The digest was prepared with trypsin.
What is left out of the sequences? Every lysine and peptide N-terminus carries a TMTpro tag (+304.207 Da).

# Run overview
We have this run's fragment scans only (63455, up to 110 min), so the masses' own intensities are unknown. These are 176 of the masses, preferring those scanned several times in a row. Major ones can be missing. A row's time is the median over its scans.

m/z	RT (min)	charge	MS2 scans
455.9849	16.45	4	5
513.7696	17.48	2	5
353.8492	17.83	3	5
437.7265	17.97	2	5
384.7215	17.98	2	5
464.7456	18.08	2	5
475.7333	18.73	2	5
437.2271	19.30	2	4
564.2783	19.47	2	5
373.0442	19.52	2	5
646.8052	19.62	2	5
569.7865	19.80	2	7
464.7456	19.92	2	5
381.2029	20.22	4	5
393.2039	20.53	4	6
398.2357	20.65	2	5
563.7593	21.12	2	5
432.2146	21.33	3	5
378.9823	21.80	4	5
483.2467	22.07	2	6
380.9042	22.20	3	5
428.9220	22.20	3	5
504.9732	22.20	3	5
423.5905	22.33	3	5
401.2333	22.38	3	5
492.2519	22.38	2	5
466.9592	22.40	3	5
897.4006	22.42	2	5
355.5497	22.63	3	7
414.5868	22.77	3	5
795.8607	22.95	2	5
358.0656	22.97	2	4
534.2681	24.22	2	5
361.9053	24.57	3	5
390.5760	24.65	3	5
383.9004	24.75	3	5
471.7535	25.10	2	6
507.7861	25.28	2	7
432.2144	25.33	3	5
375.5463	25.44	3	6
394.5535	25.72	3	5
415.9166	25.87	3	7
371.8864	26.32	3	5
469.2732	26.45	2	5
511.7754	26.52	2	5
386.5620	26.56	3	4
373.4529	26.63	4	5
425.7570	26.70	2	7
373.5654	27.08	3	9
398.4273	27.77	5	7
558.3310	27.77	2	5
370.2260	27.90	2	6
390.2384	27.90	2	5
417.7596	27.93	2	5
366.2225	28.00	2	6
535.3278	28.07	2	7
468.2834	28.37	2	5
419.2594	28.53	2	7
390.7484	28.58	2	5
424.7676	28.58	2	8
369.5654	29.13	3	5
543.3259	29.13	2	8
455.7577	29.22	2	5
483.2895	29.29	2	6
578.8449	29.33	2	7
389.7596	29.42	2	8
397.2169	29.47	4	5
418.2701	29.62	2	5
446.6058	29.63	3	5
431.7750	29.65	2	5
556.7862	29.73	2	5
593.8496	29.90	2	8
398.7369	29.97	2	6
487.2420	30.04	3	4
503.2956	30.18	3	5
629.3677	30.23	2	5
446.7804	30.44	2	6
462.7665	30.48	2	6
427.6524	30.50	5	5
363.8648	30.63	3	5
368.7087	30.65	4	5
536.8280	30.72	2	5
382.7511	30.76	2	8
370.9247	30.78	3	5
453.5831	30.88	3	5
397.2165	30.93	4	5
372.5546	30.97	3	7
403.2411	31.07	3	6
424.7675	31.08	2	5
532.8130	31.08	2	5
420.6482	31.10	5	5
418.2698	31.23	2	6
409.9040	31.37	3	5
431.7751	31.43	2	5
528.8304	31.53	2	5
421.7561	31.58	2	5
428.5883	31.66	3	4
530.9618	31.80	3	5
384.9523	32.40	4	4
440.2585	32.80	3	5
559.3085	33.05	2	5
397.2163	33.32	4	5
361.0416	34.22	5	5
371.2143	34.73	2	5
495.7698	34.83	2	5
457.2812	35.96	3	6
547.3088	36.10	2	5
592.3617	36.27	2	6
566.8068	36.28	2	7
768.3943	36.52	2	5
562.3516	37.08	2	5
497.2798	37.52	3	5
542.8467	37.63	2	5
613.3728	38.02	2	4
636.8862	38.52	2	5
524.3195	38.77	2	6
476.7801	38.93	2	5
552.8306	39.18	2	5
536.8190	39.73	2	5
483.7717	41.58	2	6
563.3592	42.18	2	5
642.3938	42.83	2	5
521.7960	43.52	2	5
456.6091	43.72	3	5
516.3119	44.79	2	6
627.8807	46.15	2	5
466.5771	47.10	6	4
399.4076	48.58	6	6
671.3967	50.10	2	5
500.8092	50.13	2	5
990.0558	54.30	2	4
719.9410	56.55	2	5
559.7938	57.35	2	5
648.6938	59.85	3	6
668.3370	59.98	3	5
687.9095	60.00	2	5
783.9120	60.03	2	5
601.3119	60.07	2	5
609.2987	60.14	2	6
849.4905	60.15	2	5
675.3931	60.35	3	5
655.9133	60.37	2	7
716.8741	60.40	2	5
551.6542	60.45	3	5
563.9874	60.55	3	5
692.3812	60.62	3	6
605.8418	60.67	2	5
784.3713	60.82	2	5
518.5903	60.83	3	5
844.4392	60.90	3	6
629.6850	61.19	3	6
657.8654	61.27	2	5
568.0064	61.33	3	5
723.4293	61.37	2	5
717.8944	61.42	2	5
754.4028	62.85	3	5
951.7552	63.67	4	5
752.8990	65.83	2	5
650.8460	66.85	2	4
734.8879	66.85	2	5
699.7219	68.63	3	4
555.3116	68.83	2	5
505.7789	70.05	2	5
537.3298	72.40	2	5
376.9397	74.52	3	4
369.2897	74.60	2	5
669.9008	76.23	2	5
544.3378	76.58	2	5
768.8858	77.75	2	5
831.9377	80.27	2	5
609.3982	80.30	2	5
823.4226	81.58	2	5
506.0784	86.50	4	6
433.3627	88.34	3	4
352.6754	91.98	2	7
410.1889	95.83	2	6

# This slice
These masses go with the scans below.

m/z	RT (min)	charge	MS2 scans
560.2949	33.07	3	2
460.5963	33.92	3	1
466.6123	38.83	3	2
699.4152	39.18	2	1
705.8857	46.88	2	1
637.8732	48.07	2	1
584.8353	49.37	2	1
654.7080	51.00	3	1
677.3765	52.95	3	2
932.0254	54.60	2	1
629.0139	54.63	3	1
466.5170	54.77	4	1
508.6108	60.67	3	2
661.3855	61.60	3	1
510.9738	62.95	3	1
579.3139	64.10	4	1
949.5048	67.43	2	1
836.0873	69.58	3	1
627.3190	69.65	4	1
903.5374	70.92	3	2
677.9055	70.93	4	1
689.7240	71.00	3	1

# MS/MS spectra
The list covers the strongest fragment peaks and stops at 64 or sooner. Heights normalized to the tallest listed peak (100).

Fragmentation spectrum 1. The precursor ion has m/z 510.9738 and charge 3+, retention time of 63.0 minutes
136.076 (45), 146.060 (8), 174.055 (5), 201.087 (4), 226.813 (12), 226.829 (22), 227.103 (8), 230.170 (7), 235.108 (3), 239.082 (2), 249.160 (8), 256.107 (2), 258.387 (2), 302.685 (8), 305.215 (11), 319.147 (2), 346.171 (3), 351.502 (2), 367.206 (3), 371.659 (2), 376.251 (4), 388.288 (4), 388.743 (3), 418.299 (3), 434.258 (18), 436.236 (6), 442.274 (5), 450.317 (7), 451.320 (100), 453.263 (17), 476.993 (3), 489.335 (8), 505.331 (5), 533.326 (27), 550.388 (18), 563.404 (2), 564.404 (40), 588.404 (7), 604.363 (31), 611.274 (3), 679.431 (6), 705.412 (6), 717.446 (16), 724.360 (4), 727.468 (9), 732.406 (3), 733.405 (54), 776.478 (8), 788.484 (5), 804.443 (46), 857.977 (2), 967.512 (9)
Annotation: y1 451.320, y2 564.404, y3 727.468, b1 434.258, b2 533.326, b3 604.363, b4 733.405, b5 804.443, b6 967.512, a2 505.331, a4 705.412, internal AE 201.087, internal AY 235.108, Y immonium 136.076, cleaved tag 305.215
Peptide: EVAEAYLK, near certain

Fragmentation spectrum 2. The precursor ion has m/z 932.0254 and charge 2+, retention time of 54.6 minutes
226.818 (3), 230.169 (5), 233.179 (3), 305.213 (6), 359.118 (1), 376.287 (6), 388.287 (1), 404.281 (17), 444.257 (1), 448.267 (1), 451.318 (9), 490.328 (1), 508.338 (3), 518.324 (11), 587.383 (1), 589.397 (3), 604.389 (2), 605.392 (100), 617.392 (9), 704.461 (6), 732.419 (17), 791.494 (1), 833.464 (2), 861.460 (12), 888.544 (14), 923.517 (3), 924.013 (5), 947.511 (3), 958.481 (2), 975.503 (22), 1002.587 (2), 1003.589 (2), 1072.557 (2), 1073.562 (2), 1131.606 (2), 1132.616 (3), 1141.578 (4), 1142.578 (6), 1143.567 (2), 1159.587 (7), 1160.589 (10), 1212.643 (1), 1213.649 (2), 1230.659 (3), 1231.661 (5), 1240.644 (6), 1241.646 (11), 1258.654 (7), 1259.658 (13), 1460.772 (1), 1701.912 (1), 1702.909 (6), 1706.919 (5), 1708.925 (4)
Annotation: y1 451.318, y2 508.338, y3 605.392, y4 704.461, y5 791.494, y6 888.544, y7 1002.587, b1 404.281, b2 518.324, b3 617.392, b4 732.419, b5 861.460, b6 975.503, b7 1072.557, b8 1159.587, b9 1258.654, y3-H2O 587.383, b6-NH3 958.481, b8-H2O 1141.578, b9-H2O 1240.644, a1 376.287, a2 490.328, a3 589.397, a5 833.464, a6 947.511, a9 1230.659, precursor-NH3++ 923.517, internal DEN 359.118, cleaved tag 305.213, precursor-NH3++ iso1 924.013, y7 iso1 1003.589, b7 iso1 1073.562, b8-H2O iso1 1142.578, b8 iso1 1160.589
Peptide: VNVDENPSVPGK, near certain

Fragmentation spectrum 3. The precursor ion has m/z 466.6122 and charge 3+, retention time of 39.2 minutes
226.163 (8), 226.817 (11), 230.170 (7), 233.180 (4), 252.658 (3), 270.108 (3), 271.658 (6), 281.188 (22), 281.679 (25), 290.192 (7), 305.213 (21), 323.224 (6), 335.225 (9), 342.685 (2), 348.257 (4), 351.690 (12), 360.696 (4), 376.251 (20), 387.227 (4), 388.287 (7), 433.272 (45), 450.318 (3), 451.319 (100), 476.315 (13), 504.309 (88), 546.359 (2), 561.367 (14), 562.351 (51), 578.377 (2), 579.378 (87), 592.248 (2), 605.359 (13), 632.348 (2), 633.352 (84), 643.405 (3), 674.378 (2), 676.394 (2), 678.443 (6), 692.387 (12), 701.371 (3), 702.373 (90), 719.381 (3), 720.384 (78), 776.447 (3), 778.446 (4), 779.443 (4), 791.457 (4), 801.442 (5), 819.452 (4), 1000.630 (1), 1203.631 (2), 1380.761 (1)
Annotation: y1 451.319, y1++ 226.163, y2 579.378, y2++ 290.192, y3 678.443, b1 376.251, b2 433.272, b3 504.309, b4 633.352, b5 720.384, b6 819.452, y2-H2O 561.367, y2-NH3 562.351, y2-NH3++ 281.679, b5-H2O 702.373, b6-H2O 801.442, a1 348.257, a3 476.315, a4 605.359, a5 692.387, a6 791.457, cleaved tag 305.213
Peptide: AGAESVQK, near certain

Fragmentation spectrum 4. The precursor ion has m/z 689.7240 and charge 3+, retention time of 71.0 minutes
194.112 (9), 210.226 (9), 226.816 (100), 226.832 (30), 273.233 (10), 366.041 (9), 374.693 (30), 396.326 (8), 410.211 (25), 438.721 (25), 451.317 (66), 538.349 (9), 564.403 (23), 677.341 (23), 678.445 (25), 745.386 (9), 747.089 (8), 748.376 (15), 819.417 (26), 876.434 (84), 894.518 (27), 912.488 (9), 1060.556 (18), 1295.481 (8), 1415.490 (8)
Annotation: y1 451.317, y2 564.403, y3 678.445, y5 894.518, b4 677.341, b5 748.376, b6 819.417, b7 876.434, b9 1060.556
Peptide: AADDAAGLAISENLK, near certain

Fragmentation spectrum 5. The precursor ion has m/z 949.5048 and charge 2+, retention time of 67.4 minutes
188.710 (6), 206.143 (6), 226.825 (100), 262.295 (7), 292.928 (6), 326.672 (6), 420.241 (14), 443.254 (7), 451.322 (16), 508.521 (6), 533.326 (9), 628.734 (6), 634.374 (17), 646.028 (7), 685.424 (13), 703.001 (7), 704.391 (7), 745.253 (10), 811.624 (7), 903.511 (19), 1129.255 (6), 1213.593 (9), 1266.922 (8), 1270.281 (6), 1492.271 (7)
Annotation: y1 451.322, y3 685.424, b1 420.241, b2 533.326, b3 634.374, b8 1213.593
Peptide: DLTFTSEDAYK, near certain

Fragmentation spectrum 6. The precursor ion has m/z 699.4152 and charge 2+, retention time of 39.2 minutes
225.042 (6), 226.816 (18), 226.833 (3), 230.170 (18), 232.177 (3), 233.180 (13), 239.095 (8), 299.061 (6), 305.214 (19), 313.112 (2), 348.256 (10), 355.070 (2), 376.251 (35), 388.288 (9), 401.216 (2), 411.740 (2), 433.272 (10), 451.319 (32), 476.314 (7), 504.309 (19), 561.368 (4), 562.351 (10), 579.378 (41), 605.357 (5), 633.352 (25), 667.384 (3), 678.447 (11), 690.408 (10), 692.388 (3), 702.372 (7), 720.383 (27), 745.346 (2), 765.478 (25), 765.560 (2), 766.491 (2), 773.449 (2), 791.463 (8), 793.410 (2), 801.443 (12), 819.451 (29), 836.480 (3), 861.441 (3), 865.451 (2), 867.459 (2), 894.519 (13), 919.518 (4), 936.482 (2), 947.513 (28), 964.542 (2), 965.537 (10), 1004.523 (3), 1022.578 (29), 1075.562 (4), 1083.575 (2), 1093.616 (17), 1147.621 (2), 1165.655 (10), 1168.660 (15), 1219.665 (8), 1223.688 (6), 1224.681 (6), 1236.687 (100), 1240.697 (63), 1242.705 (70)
Same neutral mass as scan 3, at another charge and at about the same time. Recurring here: scan 3's b2, b3, b4, b5, b6, y1, y2 and y3.
Annotation: y1 451.319, y2 579.378, y3 678.447, y4 765.478, y5 894.519, y7 1022.578, b1 376.251, b2 433.272, b3 504.309, b4 633.352, b5 720.383, b6 819.451, b7 947.513, y2-H2O 561.368, y2-NH3 562.351, b5-H2O 702.372, b6-H2O 801.443, a1 348.256, a3 476.314, a4 605.357, a5 692.388, a7 919.518, precursor-H2O++ 690.408, cleaved tag 305.214
Peptide: AGAESVQK, near certain

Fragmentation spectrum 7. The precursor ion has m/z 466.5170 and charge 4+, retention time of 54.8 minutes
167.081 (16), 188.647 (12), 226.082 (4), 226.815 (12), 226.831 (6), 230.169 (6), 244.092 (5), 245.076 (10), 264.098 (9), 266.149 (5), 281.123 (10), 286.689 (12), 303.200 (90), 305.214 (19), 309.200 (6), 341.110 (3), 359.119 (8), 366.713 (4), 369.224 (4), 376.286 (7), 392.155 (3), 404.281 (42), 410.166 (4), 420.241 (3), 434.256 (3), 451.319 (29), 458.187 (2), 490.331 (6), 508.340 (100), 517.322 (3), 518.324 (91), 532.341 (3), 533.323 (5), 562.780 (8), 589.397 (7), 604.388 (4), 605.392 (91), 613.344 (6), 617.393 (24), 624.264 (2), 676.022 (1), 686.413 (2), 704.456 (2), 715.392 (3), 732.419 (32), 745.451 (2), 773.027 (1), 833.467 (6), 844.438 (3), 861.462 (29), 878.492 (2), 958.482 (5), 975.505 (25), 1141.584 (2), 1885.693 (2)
Same neutral mass as scan 2, at another charge and at about the same time. The peaks in common include scan 2's b3, b4, b5, b6, y1, y2, y3 and y4.
Annotation: y1 451.319, y2 508.340, y3 605.392, y3++ 303.200, y4 704.456, b1 404.281, b2 518.324, b3 617.393, b4 732.419, b5 861.462, b6 975.505, b4-NH3 715.392, b5-NH3 844.438, b6-NH3 958.482, b8-H2O 1141.584, a1 376.286, a2 490.331, a3 589.397, a5 833.467, internal EN-H2O 226.082, internal EN 244.092, internal DE 245.076, internal DEN-H2O 341.110, internal DEN 359.119, internal NVDE 458.187, cleaved tag 305.214
Peptide: VNVDENPSVPGK, near certain

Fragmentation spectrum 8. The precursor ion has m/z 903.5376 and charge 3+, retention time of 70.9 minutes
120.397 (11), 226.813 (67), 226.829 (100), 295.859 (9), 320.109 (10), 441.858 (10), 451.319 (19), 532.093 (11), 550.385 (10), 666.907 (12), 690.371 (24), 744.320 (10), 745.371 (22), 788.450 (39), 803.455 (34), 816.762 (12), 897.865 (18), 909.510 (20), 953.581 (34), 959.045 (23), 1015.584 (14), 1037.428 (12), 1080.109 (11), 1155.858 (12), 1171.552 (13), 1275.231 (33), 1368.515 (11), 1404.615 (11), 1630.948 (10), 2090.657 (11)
Annotation: y1 451.319, y2 550.385, y11++ 953.581, b3 690.371, b4 803.455, b6++ 666.907, b8++ 788.450, b10++ 909.510, b11++ 959.045, b12++ 1015.584, b13++ 1080.109, precursor-NH3+++ 897.865
Peptide: EQQIPKQDIEVIEVK, near certain

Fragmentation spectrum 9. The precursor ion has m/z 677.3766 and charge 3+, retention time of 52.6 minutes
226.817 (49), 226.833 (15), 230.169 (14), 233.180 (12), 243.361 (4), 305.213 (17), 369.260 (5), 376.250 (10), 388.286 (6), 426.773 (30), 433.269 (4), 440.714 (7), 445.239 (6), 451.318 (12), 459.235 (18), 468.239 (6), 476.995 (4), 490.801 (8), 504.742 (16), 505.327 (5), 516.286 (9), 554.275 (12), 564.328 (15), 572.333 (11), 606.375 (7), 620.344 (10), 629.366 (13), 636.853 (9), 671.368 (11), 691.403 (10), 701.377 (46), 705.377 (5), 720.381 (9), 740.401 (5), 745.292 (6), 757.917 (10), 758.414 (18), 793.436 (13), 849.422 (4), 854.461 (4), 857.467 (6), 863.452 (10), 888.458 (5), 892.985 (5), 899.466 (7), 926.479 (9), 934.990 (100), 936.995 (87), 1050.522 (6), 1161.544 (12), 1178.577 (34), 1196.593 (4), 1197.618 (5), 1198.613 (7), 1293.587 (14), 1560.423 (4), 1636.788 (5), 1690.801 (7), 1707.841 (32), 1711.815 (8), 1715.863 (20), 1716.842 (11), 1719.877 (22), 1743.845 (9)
Annotation: y5 516.286, y6 629.366, y7 758.414, y9 1050.522, y10 1178.577, y11 1293.587, b1++ 369.260, b2++ 426.773, b3++ 490.801, b4++ 572.333, b5++ 636.853, b6++ 701.377, b7++ 757.917, b8++ 793.436, b9++ 857.467, b10++ 892.985, y7-H2O 740.401, y10-NH3 1161.544, precursor-H2O+++ 671.368, cleaved tag 305.213
Peptide: KN(deam)QYEEIAQAAR, near certain

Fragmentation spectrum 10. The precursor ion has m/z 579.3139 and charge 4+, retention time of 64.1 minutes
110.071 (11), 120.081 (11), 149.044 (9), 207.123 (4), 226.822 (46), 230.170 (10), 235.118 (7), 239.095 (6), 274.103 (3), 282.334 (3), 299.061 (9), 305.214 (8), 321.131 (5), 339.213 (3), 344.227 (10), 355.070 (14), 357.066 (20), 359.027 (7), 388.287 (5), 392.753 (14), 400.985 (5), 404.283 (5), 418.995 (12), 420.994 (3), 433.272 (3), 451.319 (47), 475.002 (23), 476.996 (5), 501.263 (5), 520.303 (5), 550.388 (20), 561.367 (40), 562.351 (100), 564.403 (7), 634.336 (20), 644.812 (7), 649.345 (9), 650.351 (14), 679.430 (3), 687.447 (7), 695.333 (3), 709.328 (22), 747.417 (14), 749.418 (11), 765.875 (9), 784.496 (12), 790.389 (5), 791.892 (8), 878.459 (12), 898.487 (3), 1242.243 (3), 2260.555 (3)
Annotation: y1 451.319, y2 550.388, y3 687.447, y3++ 344.227, y4 784.496, y4++ 392.753, b1 404.283, b3 634.336, b4 747.417, b5 878.459, b9++ 644.812, b10++ 709.328, b11++ 765.875, internal TGD 274.103, H immonium 110.071, cleaved tag 305.214
Peptide: VN(deam)DIMHTGDEIPHVK, very likely

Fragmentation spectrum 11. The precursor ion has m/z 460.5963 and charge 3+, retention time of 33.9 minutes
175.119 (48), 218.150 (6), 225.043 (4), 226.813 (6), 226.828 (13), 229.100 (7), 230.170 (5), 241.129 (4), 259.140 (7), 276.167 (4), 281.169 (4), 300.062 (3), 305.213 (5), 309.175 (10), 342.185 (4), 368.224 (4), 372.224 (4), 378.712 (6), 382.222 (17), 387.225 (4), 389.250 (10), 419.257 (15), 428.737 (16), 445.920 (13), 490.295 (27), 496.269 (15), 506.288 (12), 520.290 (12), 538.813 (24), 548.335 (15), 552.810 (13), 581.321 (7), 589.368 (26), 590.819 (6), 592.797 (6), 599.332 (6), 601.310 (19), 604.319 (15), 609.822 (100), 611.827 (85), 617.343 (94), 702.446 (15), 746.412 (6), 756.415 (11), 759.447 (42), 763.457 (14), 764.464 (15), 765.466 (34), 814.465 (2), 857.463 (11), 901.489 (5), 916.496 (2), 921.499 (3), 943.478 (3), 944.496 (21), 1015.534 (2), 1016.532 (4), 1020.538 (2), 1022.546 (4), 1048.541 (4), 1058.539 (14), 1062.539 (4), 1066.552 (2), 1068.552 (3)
Annotation: y1 175.119, y2 276.167, y3 389.250, y4 520.290, y5 617.343, y5++ 309.175, y6++ 387.225, b1 419.257, b2 506.288, b4++ 382.222, b6++ 496.269, b7++ 552.810, y2-NH3 259.140, y3-NH3 372.224, y5-H2O 599.332, y6-NH3 756.415, y6-NH3++ 378.712, y7-NH3 857.463, y8-NH3 944.496, b4-NH3 746.412, internal PML 342.185, cleaved tag 305.213
Peptide: NSTRPMLTR, near certain

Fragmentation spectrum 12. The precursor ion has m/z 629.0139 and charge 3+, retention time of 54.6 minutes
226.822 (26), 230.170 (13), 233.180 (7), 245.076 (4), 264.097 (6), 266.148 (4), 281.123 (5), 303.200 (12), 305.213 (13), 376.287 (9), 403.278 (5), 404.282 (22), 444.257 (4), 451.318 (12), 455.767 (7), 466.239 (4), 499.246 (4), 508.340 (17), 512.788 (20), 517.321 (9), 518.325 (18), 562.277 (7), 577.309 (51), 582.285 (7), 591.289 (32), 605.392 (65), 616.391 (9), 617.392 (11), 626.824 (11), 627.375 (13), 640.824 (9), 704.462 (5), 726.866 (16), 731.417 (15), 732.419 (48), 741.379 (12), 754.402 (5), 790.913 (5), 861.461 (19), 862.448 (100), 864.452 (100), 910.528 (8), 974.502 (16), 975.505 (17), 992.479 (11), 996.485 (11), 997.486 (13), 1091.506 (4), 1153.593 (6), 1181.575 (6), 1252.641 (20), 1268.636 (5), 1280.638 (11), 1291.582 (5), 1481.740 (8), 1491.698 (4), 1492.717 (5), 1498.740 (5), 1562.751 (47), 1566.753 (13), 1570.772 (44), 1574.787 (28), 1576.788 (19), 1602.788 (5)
Annotation: -
Peptide: none found

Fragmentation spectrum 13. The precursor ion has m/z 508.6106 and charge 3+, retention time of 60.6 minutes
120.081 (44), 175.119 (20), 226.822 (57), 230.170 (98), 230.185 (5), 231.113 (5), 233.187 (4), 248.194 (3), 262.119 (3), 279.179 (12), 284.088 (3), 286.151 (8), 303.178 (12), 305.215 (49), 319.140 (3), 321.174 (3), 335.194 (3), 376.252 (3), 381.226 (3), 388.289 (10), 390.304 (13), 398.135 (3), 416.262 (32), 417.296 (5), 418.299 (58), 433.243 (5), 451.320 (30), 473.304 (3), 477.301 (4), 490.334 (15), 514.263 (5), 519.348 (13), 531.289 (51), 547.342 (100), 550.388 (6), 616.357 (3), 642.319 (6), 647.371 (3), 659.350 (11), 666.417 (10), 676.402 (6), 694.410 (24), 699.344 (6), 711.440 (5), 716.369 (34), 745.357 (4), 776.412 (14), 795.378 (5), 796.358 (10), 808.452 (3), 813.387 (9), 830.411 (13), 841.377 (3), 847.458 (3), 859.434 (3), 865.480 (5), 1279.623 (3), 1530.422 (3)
Annotation: y1 175.119, y2 303.178, y3 416.262, y4 531.289, y5 659.350, y6 716.369, y7 830.411, b1 418.299, b2 547.342, b3 694.410, b4 808.452, b5 865.480, y2-NH3 286.151, y4-NH3 514.263, y5-NH3 642.319, y5-H2O++ 321.174, y6-NH3 699.344, y7-NH3 813.387, b3-H2O 676.402, b5-H2O 847.458, a1 390.304, a2 519.348, a3 666.417, internal FN 262.119, internal FNG 319.140, F immonium 120.081, cleaved tag 305.215
Peptide: LEFNGQDLQR, near certain

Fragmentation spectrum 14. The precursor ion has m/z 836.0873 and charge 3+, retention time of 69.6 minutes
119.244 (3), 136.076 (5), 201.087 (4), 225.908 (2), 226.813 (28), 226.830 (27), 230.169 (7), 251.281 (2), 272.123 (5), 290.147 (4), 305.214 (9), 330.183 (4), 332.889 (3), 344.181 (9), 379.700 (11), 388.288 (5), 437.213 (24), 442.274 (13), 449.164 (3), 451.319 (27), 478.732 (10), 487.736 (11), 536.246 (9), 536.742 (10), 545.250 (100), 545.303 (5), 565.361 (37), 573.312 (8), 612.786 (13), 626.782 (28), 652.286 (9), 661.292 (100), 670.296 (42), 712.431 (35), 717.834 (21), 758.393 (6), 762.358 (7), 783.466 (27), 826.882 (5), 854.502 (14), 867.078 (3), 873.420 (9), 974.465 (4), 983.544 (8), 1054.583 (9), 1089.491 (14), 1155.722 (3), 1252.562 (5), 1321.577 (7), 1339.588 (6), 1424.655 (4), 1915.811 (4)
Annotation: y1 451.319, y2 565.361, y3 712.431, y4 783.466, y5 854.502, y6 983.544, y7 1054.583, b1 442.274, b2 573.312, b3++ 344.181, b4 758.393, b4++ 379.700, b5 873.420, b5++ 437.213, b6 974.465, b6++ 487.736, b7 1089.491, b7++ 545.250, b8 1252.562, b8++ 626.782, b9 1339.588, b9++ 670.296, b11++ 762.358, b12++ 826.882, b6-H2O++ 478.732, b7-H2O++ 536.246, b7-NH3++ 536.742, b9-H2O 1321.577, b9-H2O++ 661.292, b10-H2O++ 717.834, internal AE 201.087, internal AEA 272.123, internal AAF 290.147, Y immonium 136.076, cleaved tag 305.214
Peptide: HMNADTDYSIAEAAFNK, near certain

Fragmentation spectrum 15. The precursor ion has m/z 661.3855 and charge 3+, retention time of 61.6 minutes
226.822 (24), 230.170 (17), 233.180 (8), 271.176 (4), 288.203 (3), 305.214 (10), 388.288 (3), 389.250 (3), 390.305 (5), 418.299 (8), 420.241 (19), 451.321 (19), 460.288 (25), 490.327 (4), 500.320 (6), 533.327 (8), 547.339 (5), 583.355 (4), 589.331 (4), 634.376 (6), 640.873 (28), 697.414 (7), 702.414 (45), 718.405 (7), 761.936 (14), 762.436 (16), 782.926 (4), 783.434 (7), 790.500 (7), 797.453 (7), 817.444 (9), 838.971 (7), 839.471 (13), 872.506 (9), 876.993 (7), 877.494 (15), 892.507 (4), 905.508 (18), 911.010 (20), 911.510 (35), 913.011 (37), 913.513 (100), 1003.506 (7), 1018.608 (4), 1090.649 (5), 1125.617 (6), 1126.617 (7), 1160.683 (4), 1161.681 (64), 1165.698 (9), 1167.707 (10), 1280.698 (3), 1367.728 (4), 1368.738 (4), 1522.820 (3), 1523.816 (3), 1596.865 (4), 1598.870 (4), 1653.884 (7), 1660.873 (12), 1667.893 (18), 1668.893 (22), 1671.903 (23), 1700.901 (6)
Annotation: y2 288.203, y3 389.250, y4 460.288, y5 589.331, y6 702.414, y7 817.444, y9 1003.506, y10++ 718.405, y11++ 782.926, b1 418.299, b2 547.339, b3++ 490.327, b5 1165.698, b5++ 583.355, b6++ 640.873, b7++ 697.414, b8++ 761.936, b9++ 797.453, y2-NH3 271.176, b10-H2O++ 838.971, b10-NH3++ 839.471, a1 390.305, cleaved tag 305.214, b8++ iso1 762.436, y11++ iso1 783.434
Peptide: LEKGEDLEATIR, near certain

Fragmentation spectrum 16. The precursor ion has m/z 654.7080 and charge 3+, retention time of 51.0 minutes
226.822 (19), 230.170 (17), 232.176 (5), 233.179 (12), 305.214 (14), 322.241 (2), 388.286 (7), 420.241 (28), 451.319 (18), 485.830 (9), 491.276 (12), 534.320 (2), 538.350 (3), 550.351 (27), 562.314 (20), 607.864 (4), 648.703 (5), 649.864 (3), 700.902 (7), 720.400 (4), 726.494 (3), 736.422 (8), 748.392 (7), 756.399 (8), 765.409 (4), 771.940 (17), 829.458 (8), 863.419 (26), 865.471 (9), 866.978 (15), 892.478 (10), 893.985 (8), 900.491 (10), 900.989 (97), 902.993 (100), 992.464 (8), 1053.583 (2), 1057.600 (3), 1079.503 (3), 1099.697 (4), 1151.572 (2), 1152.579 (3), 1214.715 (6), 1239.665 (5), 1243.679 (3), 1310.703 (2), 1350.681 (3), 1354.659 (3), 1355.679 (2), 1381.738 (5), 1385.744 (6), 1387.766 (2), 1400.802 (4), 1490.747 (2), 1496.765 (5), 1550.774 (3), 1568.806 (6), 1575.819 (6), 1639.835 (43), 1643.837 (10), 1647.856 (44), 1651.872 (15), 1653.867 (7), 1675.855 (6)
Annotation: y1 451.319, y3++ 485.830, y4 1099.697, y4++ 550.351, y5 1214.715, y5++ 607.864, y6 1400.802, y6++ 700.902, y7++ 736.422, y8++ 771.940, b1 420.241, b2 491.276, b3 562.314, b4 748.392, b5 863.419, b6 992.464, b7 1079.503, b8++ 756.399, a3 534.320, a4 720.400, precursor-H2O+++ 648.703, cleaved tag 305.214
Peptide: DAAWDESKK, near certain

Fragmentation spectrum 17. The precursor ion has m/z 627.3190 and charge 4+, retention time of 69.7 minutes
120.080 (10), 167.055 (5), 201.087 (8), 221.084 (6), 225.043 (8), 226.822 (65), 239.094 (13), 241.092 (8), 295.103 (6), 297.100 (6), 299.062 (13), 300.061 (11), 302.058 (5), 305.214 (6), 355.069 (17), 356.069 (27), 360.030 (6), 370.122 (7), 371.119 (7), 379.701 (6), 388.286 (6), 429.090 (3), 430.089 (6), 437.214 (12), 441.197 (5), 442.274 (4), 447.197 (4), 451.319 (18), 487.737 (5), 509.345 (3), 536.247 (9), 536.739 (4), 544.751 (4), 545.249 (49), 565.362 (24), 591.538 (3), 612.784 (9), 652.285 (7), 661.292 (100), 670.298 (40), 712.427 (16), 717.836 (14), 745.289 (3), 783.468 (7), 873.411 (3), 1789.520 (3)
Same neutral mass as scan 14, at another charge and at about the same time. Recurring here: that scan's b5++, b6++, b7++, b9++, y1, y2, y3 and y4.
Annotation: y1 451.319, y2 565.362, y3 712.427, y4 783.468, b1 442.274, b4++ 379.701, b5 873.411, b5++ 437.214, b6++ 487.737, b7++ 545.249, b9++ 670.298, b7-H2O++ 536.247, b7-NH3++ 536.739, b9-H2O++ 661.292, b10-H2O++ 717.836, internal AE 201.087, F immonium 120.080, cleaved tag 305.214
Peptide: HMNADTDYSIAEAAFNK, near certain

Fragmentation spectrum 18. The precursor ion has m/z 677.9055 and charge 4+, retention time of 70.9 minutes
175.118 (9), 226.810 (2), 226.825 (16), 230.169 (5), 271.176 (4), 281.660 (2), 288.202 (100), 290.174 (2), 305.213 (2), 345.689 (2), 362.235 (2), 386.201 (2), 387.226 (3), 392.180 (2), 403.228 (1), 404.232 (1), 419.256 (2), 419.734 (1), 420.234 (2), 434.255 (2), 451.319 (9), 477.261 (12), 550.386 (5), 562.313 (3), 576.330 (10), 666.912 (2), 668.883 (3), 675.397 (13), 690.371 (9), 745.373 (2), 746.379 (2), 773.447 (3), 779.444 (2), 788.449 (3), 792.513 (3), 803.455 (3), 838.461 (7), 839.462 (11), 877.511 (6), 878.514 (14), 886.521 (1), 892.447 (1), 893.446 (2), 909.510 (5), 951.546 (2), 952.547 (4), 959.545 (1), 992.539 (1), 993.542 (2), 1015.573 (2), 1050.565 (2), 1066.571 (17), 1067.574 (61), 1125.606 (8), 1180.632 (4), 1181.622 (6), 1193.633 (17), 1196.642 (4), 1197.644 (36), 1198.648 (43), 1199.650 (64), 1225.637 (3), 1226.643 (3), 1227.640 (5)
Same neutral mass as scan 8, in a different charge state and at about the same time. Recurring here: scan 8's b3, b4, b6++, b8++, b10++, y1 and y2.
Annotation: y1 451.319, y2 550.386, y4 792.513, b1 434.255, b2 562.313, b3 690.371, b4 803.455, b6++ 666.912, b8++ 788.449, b10++ 909.510, b8-H2O++ 779.444, cleaved tag 305.213
Peptide: EQQIPKQDIEVIEVK, very likely
Looks chimeric with: GDVVYLDLR/2 at m/z 677.39, with y1 175.118, y2 288.202, y3 403.228, b2 477.261, b3 576.330, b4 675.397, b5 838.461, y7 877.511, b6 951.546, y8 992.539, b7 1066.571

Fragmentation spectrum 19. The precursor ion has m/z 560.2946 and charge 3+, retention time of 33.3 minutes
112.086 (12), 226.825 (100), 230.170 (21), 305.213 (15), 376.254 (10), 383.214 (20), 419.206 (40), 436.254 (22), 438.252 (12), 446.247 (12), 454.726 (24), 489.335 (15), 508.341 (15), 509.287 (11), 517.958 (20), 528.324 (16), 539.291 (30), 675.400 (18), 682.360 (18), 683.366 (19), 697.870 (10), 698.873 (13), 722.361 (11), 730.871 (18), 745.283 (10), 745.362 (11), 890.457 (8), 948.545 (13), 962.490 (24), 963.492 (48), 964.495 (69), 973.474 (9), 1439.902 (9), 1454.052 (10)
Annotation: -
Peptide: unidentified

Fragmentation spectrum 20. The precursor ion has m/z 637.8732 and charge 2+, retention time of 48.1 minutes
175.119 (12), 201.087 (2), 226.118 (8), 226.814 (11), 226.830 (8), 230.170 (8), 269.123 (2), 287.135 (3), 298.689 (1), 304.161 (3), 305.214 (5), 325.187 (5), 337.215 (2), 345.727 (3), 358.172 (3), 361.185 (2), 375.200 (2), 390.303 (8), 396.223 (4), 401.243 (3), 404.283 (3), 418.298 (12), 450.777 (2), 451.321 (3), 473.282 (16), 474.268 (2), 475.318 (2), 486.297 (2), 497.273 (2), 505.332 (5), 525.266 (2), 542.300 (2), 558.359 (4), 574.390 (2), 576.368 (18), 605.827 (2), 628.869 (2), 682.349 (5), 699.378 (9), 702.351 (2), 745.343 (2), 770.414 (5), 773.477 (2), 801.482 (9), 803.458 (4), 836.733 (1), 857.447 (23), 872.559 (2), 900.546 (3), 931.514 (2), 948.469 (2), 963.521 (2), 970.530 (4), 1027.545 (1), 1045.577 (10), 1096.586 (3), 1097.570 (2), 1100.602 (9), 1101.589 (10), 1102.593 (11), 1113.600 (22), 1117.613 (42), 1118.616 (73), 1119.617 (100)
Annotation: y1 175.119, y2 304.161, y3 375.200, y4 474.268, y6 699.378, y7 770.414, y8 857.447, b1 418.298, b2 505.332, b3 576.368, b5 801.482, b6 900.546, y2-NH3 287.135, y3-NH3 358.172, y6-NH3 682.349, b3-H2O 558.359, a1 390.303, precursor-H2O++ 628.869, internal PQV 325.187, internal APQV 396.223, internal PQVAE 525.266, cleaved tag 305.214
Peptide: ISAPQVAER, toss-up; LSAPQVAER, long shot
I/L variants: identical fragment masses.

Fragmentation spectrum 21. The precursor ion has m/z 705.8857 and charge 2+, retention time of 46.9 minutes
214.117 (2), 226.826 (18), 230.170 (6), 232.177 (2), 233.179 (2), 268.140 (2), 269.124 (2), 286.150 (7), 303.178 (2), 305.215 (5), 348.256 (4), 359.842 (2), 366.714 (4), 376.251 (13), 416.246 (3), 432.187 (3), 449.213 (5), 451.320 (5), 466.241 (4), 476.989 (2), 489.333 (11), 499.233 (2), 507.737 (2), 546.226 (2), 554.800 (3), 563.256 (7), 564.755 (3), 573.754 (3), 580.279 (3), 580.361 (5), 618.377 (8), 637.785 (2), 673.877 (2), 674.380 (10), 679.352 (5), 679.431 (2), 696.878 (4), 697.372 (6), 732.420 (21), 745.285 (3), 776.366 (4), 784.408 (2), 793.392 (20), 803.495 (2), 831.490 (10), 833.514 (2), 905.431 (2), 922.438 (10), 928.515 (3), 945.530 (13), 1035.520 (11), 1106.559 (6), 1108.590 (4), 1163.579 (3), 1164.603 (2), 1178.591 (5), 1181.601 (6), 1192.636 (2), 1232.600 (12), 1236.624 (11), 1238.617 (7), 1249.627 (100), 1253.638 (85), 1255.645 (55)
Annotation: y2 303.178, y3 466.241, y4 580.279, y5 679.352, y6 793.392, y7 922.438, y8 1035.520, b1 376.251, b2 489.333, b3 618.377, b4 732.420, b5 831.490, b6 945.530, b7 1108.590, y2-NH3 286.150, y3-NH3 449.213, y4-NH3 563.256, y6-NH3 776.366, b6-NH3 928.515, a1 348.256, a5 803.495, precursor-H2O++ 696.878, precursor-NH3++ 697.372, cleaved tag 305.215
Peptide: ALENVNYQR, near certain

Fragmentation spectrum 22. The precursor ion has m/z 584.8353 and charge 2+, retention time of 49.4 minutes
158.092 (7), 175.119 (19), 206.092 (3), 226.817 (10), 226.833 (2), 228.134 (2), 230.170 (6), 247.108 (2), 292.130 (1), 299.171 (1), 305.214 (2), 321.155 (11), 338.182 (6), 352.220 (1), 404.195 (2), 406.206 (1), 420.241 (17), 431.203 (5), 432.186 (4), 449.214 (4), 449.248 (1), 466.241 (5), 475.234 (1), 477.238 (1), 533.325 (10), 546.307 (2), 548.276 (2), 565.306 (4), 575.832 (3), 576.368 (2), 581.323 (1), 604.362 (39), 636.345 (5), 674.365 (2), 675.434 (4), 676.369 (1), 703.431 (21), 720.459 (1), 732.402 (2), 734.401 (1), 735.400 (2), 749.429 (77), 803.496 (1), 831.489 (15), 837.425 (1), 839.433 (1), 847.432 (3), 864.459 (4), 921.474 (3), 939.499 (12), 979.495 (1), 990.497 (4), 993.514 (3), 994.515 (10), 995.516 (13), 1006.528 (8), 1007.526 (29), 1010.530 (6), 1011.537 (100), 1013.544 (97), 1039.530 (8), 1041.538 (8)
Annotation: y1 175.119, y2 338.182, y3 466.241, y4 565.306, y5 636.345, y6 749.429, b1 420.241, b2 533.325, b3 604.362, b4 703.431, b5 831.489, y1-NH3 158.092, y2-NH3 321.155, y3-NH3 449.214, y6-NH3 732.402, a3 576.368, a4 675.434, a5 803.496, precursor-H2O++ 575.832, internal AVQ 299.171, cleaved tag 305.214
Peptide: DLAVQYR, near certain

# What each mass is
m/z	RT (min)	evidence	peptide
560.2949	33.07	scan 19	unassigned
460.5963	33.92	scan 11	NSTRPMLTR
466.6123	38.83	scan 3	AGAESVQK
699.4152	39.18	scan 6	AGAESVQK
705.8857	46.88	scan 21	ALENVNYQR
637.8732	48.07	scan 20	ISAPQVAER (I or L uncertain)
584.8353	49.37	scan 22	DLAVQYR
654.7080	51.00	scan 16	DAAWDESKK
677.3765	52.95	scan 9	KN(deam)QYEEIAQAAR
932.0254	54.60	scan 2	VNVDENPSVPGK
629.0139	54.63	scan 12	unassigned
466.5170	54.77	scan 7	VNVDENPSVPGK
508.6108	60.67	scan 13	LEFNGQDLQR
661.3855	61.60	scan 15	LEKGEDLEATIR
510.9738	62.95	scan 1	EVAEAYLK
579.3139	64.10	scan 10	VN(deam)DIMHTGDEIPHVK
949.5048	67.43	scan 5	DLTFTSEDAYK
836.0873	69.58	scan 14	HMNADTDYSIAEAAFNK
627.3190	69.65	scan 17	HMNADTDYSIAEAAFNK
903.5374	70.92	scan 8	EQQIPKQDIEVIEVK
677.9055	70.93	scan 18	EQQIPKQDIEVIEVK
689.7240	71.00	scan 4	AADDAAGLAISENLK